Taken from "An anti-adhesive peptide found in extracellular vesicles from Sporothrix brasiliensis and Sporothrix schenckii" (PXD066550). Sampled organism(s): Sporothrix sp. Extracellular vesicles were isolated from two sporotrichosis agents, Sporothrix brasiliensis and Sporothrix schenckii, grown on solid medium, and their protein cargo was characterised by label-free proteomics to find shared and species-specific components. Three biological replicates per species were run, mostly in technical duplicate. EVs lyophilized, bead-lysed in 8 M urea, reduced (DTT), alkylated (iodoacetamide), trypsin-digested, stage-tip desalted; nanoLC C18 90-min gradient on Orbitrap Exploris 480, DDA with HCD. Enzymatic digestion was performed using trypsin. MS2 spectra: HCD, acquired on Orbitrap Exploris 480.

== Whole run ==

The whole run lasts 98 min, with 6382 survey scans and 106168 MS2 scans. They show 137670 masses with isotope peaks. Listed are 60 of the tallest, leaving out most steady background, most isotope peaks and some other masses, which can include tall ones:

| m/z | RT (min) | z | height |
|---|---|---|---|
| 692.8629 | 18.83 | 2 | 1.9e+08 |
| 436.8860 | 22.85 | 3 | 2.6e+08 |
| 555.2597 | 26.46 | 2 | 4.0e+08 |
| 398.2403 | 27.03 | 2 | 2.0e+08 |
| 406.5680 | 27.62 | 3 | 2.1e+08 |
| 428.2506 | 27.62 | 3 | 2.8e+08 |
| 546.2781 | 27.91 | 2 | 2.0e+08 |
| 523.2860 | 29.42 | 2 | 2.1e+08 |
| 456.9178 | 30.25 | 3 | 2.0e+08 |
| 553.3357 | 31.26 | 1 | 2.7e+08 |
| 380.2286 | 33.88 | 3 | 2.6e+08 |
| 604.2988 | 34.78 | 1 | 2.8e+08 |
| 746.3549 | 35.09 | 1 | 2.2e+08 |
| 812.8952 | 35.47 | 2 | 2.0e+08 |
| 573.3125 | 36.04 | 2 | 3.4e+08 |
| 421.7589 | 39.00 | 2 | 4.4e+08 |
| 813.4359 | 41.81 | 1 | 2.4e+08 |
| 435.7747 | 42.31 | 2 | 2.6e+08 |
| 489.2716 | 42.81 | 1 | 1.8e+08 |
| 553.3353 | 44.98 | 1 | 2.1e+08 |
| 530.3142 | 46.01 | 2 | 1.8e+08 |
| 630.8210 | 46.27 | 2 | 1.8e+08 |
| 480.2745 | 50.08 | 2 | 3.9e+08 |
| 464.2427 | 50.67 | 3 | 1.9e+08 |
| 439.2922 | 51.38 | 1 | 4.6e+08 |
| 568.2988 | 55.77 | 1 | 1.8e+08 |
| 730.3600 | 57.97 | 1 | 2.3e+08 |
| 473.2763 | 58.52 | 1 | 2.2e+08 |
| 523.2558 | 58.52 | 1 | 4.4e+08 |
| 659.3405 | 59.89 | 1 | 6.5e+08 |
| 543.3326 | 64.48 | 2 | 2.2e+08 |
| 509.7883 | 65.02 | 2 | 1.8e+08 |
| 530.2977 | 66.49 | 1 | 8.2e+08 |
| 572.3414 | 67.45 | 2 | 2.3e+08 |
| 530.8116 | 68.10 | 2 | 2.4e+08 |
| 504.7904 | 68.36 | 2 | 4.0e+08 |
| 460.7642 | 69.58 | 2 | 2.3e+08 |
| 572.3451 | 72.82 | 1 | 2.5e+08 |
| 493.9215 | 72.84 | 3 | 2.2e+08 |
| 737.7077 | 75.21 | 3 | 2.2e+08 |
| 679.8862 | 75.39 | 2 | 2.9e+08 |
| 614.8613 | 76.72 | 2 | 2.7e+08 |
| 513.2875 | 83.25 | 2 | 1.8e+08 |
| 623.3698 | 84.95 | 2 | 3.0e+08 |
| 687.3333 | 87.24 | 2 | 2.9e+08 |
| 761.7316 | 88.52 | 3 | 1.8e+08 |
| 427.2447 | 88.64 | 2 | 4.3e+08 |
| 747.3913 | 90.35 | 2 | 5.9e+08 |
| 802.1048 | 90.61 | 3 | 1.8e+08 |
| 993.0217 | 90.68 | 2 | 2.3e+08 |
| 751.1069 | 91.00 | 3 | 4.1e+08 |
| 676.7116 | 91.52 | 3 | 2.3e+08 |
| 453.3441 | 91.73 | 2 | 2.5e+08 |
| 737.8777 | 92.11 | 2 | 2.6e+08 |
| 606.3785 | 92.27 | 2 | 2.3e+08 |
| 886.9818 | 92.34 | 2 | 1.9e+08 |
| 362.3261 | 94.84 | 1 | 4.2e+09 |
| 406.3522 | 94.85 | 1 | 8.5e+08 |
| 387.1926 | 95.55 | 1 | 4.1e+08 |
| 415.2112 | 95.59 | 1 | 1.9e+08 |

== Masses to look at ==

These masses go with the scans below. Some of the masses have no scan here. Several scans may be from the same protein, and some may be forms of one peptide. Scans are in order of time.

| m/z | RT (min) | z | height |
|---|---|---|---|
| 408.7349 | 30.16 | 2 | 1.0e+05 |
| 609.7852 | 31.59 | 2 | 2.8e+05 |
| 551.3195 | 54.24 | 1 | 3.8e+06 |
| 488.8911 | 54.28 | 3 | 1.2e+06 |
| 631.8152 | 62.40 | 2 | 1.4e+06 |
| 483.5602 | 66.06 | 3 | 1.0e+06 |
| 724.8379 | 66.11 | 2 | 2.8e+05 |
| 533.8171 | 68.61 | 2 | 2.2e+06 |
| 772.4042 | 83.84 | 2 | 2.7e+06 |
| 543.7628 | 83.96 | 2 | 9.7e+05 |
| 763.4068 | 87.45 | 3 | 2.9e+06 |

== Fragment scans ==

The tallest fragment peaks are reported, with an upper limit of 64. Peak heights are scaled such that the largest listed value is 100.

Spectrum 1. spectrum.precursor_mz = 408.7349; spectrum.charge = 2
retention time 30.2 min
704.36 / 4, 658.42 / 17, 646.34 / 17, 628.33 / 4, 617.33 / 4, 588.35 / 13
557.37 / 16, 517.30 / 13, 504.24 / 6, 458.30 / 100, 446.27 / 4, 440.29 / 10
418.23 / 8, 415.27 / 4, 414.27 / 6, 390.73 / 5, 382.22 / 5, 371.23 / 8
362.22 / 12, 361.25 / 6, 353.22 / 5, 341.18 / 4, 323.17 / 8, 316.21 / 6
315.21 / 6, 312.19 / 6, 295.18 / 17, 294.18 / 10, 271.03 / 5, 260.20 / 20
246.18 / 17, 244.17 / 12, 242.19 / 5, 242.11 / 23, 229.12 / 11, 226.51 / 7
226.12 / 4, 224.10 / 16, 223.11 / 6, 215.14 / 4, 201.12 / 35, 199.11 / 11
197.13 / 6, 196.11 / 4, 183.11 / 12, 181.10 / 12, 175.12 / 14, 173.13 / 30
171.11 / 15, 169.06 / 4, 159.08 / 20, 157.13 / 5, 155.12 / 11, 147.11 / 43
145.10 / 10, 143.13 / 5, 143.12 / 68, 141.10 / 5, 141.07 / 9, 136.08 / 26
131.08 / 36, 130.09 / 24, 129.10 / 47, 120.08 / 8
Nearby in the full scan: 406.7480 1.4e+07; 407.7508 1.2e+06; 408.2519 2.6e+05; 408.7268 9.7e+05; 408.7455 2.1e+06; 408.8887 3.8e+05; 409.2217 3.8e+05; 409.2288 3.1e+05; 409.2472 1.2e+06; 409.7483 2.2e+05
Fragment annotation: y1 +K 147.11, y2 +L 260.20, y3 +W 446.27, y4 +A 517.30, y5 +A 588.35, b2 +LD 229.12, y1-H2O 129.10, y1-NH3 130.09, y2-H2O 242.19, a2 201.12
Peptide matches:
  LDAAWLK (more likely than not)
  EIGAWLK (less likely)
The evidence is split between these peptides.

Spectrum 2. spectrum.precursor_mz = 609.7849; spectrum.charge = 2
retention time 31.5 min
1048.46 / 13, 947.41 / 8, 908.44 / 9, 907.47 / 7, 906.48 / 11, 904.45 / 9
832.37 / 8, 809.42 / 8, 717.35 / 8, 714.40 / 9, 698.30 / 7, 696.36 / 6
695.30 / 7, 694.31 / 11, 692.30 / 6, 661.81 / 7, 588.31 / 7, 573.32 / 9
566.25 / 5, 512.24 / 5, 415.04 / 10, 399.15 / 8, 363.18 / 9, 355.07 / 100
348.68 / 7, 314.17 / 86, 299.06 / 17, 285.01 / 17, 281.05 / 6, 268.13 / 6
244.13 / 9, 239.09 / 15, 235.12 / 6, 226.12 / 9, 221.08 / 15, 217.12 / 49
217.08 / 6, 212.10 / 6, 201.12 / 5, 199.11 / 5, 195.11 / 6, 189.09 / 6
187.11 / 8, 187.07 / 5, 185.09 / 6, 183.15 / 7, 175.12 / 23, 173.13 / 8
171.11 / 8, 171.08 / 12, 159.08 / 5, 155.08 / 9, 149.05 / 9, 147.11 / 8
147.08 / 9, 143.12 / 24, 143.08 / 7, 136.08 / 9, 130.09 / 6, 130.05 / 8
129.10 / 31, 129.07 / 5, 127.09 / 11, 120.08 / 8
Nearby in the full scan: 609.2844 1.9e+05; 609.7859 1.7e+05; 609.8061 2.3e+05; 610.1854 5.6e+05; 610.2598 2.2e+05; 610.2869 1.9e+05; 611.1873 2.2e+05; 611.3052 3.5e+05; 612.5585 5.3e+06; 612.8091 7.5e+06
Fragment annotation: y1 +R 175.12, y5 588.31, y6 +E 717.35, y8 +DD 947.41, y9 +T 1048.46, b2 +GI 171.11, a2 143.12
Peptide matches:
  GITDDEENAVR (highly likely)

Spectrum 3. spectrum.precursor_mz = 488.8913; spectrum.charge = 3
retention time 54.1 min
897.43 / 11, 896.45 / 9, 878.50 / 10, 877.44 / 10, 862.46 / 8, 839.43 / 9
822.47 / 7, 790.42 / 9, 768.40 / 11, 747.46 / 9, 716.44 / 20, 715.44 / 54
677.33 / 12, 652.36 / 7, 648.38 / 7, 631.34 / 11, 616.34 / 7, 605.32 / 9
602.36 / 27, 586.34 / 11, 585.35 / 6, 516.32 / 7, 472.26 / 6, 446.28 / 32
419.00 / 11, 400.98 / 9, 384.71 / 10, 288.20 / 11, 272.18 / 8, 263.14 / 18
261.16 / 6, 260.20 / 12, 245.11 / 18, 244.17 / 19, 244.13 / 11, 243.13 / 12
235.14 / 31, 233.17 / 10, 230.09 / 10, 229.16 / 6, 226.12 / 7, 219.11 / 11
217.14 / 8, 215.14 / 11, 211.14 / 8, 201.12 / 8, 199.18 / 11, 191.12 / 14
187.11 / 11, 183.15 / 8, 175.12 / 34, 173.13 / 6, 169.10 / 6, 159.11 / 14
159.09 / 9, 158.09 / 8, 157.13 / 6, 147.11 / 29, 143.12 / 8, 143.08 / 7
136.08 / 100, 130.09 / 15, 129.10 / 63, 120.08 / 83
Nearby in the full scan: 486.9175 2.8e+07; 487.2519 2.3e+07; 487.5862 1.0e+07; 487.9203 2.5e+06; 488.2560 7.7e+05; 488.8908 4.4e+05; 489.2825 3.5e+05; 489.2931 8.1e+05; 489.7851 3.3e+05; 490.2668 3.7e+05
Fragment annotation: y1 +R 175.12, y2 +I 288.20, y4 +VE 516.32, y5 +D 631.34, y6 +H 768.40, y6²⁺ 384.71, y7 +A 839.43, y1-NH3 158.09, imm(Y) 136.08, imm(W) 159.09
Peptide matches:
  YM(+15.99)EWAHDVEIR (almost certain)

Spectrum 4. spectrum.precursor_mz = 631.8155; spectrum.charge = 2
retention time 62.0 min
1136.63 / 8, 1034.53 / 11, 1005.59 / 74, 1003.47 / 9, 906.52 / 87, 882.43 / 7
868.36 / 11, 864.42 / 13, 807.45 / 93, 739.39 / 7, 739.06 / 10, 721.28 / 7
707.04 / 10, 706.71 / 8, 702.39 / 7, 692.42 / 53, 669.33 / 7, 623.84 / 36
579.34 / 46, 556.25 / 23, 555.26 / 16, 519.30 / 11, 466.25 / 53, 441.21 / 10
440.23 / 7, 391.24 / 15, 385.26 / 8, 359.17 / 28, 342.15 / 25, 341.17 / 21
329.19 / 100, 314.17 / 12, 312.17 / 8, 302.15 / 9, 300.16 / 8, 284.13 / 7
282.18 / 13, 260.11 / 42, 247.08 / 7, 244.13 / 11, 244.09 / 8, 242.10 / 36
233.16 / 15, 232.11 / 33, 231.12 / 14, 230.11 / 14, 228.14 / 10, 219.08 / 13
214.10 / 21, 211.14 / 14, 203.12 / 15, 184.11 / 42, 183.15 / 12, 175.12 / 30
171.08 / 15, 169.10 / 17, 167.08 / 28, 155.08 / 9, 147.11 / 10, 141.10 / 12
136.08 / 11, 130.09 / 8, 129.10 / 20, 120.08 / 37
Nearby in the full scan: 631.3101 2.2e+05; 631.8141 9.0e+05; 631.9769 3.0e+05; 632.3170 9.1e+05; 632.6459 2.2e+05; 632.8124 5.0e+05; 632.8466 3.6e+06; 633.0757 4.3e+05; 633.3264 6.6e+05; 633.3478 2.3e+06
Fragment annotation: y1 +K 147.11, y7 868.36, b2 +LP 211.14, b3 +A 282.18, y1-H2O 129.10, y1-NH3 130.09, y2-NH3 244.13, a2 183.15, imm(F) 120.08
Peptide matches:
  LPALFGC(+57.02)ENNK (highly likely)

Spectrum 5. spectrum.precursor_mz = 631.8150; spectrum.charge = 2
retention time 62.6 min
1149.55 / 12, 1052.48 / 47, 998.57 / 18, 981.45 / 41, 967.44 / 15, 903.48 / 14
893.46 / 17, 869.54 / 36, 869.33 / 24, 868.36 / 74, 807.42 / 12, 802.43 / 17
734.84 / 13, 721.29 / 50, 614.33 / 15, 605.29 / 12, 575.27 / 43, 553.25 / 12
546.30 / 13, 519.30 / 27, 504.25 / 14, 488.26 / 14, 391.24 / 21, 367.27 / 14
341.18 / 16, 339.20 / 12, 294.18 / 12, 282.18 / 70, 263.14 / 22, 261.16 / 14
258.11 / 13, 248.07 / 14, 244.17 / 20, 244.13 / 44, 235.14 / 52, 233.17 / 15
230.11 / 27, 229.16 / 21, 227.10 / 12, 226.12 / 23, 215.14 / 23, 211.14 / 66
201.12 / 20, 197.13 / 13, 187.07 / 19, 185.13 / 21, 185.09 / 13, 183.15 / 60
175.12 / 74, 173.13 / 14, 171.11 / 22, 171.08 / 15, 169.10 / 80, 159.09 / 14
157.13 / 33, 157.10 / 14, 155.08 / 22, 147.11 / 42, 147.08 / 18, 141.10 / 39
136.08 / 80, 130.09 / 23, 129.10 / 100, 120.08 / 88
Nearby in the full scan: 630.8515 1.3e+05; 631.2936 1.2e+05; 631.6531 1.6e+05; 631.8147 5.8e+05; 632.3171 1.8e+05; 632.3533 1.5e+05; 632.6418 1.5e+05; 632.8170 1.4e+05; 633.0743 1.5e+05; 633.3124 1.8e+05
The same precursor as scan 4. The peaks in common include that scan's b2, b3, y1 and y7.
Fragment annotation: y1 +K 147.11, y2 +N 261.16, y4 +EN 504.25, y6 +GC(+57.02) 721.29, y7 +F 868.36, y8 +L 981.45, y9 +A 1052.48, y10 +P 1149.55, y10²⁺ 575.27, b2 +LP 211.14, b3 +A 282.18, y1-H2O 129.10, y1-NH3 130.09, y2-NH3 244.13, a2 183.15, imm(F) 120.08
Peptide matches:
  LPALFGC(+57.02)ENNK (almost certain)

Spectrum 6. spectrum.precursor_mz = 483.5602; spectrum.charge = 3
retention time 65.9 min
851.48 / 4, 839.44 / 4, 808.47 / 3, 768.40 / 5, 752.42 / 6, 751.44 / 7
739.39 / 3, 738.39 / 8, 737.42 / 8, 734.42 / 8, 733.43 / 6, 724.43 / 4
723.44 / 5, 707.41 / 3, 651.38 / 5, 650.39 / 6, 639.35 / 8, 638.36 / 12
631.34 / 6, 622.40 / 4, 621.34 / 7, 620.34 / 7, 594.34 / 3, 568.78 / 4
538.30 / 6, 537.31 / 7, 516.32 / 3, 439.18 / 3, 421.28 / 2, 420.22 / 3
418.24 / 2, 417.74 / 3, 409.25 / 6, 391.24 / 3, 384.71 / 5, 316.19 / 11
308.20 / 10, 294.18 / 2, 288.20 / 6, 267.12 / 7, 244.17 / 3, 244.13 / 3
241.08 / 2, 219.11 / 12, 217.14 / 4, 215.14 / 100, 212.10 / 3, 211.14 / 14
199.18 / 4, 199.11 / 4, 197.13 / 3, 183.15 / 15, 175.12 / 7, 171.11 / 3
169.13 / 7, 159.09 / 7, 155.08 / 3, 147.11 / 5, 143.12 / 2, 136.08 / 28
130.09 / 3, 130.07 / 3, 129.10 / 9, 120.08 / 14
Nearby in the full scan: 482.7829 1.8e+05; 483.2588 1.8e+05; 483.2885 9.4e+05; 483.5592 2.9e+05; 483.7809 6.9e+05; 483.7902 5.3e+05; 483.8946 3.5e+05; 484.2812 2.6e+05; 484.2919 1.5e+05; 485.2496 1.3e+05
Compared with scan 3, this peptide measures about 15.99 Da lighter. The peaks in common include that scan's y1, y2, y4, y5, y6, y6²⁺ and y7.
Fragment annotation: y1 +R 175.12, y2 +I 288.20, y4 +VE 516.32, y5 +D 631.34, y6 +H 768.40, y6²⁺ 384.71, y7 +A 839.44, y7²⁺ 420.22, y9-H2O²⁺ 568.78, a2 267.12, imm(Y) 136.08, imm(W) 159.09
Peptide matches:
  YMEWAHDVEIR (almost certain)

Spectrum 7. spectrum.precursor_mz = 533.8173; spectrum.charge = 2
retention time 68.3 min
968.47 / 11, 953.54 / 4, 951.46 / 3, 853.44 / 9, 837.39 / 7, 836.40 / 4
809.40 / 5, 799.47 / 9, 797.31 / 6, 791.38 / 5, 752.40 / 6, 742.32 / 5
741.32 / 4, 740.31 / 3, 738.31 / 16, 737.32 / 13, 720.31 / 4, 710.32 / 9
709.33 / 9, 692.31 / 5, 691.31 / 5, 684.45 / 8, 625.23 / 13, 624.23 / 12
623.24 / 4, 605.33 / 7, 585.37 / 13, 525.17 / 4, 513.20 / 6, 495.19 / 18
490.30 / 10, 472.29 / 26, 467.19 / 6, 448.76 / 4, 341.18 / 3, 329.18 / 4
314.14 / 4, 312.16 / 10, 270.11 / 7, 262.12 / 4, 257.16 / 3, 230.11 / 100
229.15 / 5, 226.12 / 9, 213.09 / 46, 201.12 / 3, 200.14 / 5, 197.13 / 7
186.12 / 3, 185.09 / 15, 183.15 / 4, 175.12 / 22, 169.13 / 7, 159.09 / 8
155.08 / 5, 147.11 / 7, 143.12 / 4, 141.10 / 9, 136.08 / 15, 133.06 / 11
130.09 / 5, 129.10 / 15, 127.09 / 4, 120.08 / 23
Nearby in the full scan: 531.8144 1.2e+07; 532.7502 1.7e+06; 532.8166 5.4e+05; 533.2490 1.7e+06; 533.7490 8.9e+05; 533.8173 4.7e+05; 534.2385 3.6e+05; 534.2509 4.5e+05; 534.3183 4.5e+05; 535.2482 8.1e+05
Fragment annotation: y1 +R 175.12, y4 +PSI 472.29, y5 +I 585.37, y6 +V 684.45, y7 +D 799.47, y8²⁺ +P 448.76, y9 +G 953.54, a2 143.12
Peptide matches:
  LGPDVIPSIR (highly likely)

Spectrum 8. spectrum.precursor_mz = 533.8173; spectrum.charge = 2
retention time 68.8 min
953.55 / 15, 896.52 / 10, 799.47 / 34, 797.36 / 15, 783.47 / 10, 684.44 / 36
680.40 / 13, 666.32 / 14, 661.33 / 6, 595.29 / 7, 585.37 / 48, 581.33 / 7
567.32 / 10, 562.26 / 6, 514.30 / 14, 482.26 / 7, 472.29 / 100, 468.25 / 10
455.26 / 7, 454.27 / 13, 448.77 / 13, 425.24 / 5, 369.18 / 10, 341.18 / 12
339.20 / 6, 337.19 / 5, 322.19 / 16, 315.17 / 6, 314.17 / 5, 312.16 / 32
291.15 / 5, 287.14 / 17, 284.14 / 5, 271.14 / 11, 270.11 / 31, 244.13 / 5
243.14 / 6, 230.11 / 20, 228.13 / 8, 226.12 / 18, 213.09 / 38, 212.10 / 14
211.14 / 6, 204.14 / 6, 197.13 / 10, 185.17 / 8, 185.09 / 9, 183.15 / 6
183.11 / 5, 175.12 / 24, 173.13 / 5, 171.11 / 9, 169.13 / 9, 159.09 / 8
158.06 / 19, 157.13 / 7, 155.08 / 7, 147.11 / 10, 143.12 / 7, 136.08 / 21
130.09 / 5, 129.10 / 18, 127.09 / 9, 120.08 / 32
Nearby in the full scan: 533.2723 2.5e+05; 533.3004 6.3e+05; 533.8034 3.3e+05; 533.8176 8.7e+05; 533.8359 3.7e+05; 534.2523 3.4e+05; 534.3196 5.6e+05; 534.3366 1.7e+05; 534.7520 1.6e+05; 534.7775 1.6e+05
Same precursor as scan 7. Shared peaks include scan 7's y1, y4, y5, y6, y7, y8²⁺ and y9.
Fragment annotation: y1 +R 175.12, y4 +PSI 472.29, y5 +I 585.37, y6 +V 684.44, y7 +D 799.47, y8 +P 896.52, y8²⁺ 448.77, y9 +G 953.55, b2 +LG 171.11, b5 +PDV 482.26, y4-NH3 455.26, a2 143.12, a5 454.27, int GPD 270.11, int PDV 312.16, int GPDV 369.18, int PDVI 425.24
Peptide matches:
  LGPDVIPSIR (almost certain)

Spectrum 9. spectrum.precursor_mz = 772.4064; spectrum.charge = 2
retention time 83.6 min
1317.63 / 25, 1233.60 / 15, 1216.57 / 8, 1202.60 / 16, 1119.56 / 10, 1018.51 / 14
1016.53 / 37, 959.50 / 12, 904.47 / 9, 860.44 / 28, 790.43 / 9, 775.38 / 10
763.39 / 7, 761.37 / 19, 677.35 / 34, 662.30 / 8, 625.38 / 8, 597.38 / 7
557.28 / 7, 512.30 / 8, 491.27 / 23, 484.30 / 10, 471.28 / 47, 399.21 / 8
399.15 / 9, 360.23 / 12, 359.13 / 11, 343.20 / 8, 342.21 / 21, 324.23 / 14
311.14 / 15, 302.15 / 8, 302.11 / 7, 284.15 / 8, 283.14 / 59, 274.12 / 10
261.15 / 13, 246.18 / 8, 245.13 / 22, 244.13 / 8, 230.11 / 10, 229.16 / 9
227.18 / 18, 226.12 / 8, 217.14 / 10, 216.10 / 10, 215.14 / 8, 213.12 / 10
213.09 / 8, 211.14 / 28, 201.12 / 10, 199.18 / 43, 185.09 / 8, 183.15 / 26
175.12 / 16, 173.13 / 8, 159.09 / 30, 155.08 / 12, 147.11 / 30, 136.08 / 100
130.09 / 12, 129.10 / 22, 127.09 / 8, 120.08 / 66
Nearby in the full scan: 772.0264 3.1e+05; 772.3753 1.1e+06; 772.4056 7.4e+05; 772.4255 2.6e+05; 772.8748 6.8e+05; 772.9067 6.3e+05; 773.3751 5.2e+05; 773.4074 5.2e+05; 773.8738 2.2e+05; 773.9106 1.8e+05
Fragment annotation: y1 +K 147.11, y6 761.37, y7 +V 860.44, y8 +V 959.50, y9 +G 1016.53, y10 +W 1202.60, y11 +D 1317.63, b2 +IL 227.18, b3 +D 342.21, y1-H2O 129.10, y1-NH3 130.09, a2 199.18, parent-H2O²⁺ 763.39, int DWG 359.13, imm(W) 159.09
Peptide matches:
  ILDWGVVNEEELK (almost certain)
Likely interfering peptide: YFNTNNIWMNVK [z=2] - y2 246.18, b2 311.14, y4 491.27, y5 677.35, y6 790.43, y7 904.47, y8 1018.51, y9 1119.56, y10 1233.60

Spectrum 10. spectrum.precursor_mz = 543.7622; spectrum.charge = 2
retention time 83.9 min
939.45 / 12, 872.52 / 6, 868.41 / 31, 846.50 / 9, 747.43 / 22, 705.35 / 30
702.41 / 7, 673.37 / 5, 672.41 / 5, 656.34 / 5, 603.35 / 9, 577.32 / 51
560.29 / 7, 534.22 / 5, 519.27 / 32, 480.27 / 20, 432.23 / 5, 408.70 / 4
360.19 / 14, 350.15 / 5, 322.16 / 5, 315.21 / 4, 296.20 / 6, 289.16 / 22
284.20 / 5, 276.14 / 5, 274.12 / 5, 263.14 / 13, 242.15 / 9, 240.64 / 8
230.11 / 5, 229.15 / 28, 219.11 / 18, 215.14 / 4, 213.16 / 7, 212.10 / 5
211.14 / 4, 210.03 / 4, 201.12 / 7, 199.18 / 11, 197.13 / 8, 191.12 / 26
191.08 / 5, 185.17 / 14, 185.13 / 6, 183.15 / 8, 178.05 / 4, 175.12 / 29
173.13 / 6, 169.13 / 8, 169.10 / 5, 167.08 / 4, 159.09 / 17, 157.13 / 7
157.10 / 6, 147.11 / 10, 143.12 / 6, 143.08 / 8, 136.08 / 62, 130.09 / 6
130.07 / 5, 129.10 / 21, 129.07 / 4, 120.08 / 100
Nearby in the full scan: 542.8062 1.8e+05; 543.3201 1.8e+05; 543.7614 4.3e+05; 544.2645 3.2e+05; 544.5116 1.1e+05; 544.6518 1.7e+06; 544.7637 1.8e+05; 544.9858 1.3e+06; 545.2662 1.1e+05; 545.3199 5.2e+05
Fragment annotation: y1 +R 175.12, y3 +WA 432.23, y4 +S 519.27, y5 +W 705.35, y6 +Y 868.41, y7 +A 939.45, b2 +FA 219.11, a2 191.12, int WS 274.12, int YW-CO 322.16, int YW 350.15, imm(F) 120.08, imm(Y) 136.08, imm(W) 159.09
Peptide matches:
  FAYWSWAR (almost certain)
Likely interfering peptide: LLGNFQLVGIPPAHR [z=3] - b3 284.20, y4 480.27, y5 577.32, y7 747.43

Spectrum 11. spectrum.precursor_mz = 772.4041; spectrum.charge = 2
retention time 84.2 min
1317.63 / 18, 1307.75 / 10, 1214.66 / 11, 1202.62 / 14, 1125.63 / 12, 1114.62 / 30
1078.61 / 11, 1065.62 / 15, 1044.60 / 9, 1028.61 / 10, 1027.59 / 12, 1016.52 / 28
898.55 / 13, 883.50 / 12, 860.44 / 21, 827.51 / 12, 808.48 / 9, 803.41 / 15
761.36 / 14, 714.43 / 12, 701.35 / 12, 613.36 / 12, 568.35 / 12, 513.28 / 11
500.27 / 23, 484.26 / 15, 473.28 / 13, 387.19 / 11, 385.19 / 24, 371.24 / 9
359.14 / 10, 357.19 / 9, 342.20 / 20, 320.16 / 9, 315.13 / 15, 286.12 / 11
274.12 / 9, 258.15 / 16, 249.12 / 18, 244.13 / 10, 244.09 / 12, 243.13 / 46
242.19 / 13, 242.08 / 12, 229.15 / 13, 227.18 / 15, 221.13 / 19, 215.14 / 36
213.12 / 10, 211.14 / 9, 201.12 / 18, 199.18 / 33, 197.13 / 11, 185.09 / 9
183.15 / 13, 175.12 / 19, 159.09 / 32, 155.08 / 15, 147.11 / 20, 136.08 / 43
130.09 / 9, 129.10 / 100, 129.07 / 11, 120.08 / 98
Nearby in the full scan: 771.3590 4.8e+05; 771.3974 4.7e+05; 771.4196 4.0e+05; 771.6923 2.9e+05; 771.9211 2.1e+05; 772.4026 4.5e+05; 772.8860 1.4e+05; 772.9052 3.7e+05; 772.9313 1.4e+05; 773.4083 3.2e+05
The same precursor as scan 9. The peaks in common include that scan's b2, b3, y1, y6, y7, y9, y10 and y11.
Fragment annotation: y1 +K 147.11, y6 761.36, y7 +V 860.44, y9 +GV 1016.52, y10 +W 1202.62, y11 +D 1317.63, b2 +IL 227.18, b3 +D 342.20, y1-H2O 129.10, y1-NH3 130.09, y2-H2O 242.19, y4-H2O 500.27, a2 199.18, int DWG 359.14, imm(W) 159.09
Peptide matches:
  ILDWGVVNEEELK (almost certain)

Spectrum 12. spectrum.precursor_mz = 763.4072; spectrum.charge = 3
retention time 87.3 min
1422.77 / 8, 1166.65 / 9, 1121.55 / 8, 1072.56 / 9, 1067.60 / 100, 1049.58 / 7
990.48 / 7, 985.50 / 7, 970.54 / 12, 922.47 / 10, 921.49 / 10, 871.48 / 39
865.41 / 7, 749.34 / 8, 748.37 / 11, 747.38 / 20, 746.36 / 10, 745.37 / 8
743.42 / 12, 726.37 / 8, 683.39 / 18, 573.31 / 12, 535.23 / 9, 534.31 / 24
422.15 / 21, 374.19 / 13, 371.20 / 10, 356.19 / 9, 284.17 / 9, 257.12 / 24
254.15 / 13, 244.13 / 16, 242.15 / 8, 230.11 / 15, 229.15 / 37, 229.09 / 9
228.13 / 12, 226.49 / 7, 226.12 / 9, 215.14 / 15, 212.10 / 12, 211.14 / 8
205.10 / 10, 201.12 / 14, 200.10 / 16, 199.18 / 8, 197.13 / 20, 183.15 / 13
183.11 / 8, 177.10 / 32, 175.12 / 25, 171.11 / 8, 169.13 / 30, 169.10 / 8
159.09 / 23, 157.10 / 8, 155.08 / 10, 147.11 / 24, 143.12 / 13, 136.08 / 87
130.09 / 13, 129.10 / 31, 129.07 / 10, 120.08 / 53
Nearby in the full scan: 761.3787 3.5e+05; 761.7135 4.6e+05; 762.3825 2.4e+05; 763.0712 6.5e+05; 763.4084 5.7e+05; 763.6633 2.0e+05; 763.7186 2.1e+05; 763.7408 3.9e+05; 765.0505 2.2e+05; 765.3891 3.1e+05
Fragment annotation: y1 +K 147.11, y2 +H 284.17, y5 +AFA 573.31, y7 +GL 743.42, y9 +GA 871.48, y10 +V 970.54, y11 +P 1067.60, y11²⁺ 534.31, y12 +V 1166.65, y14²⁺ +AQ 683.39, y15 +G 1422.77, b2 +GF 205.10, b9 865.41, b12 +GAQ 1121.55, y1-H2O 129.10, y1-NH3 130.09, b8-NH3 749.34, a2 177.10, int GA 129.07, int GI-CO 143.12, int VG 157.10, int VP-CO 169.13, int GI 171.11, int VP 197.13, int AQ 200.10, int QV 228.13, int GGN 229.09, int AGL 242.15, int PVG 254.15, int GAQ 257.12, int VGAQ 356.19, imm(F) 120.08, imm(Y) 136.08
Peptide matches:
  GFYGGNGIVGAQVPVGAGLAFAHK picked at isotope +1 (highly likely)

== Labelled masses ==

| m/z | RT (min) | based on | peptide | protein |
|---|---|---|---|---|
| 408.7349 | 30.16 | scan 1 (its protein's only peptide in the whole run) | LDAAWLK (uncertain) | Heat repeat protein (A0ABP0DQZ3), if the peptide is right (rests on one peptide) |
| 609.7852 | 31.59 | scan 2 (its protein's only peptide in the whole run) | GITDDEENAVR | Uncharacterized protein (A0ABP0CSN7) (rests on one peptide) |
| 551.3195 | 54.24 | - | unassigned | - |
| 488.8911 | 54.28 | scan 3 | YM(+15.99)EWAHDVEIR | Uncharacterized protein (A0ABP0C6S0) |
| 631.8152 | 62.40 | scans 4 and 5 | LPALFGC(+57.02)ENNK | PDA1 |
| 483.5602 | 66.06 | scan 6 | YMEWAHDVEIR | Uncharacterized protein (A0ABP0C6S0) |
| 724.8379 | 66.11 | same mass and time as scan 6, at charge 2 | YMEWAHDVEIR | Uncharacterized protein (A0ABP0C6S0) |
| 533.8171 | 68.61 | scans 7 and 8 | LGPDVIPSIR | DUF1479 domain protein (A0ABP0B3S4) |
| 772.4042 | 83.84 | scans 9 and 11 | ILDWGVVNEEELK | PDA1 |
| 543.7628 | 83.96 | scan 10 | FAYWSWAR | Uncharacterized protein (A0ABP0C6S0) |
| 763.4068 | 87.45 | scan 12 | GFYGGNGIVGAQVPVGAGLAFAHK picked at isotope +1 | PDA1 |

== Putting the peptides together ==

- Scans 3, 6 and 10: 2 peptides of Uncharacterized protein (SEUCBS140593_006419, A0ABP0C6S0, Sporothrix eucalyptigena). These scans cover residues 104-122 of its 141 residues.
- Scans 4, 5, 9, 11 and 12: 3 peptides of Pyruvate dehydrogenase E1 component subunit alpha (PDA1, A0ABP0BWF5, Sporothrix eucalyptigena). These scans cover residues 199-222, 256-266 and 364-376 of its 432 residues.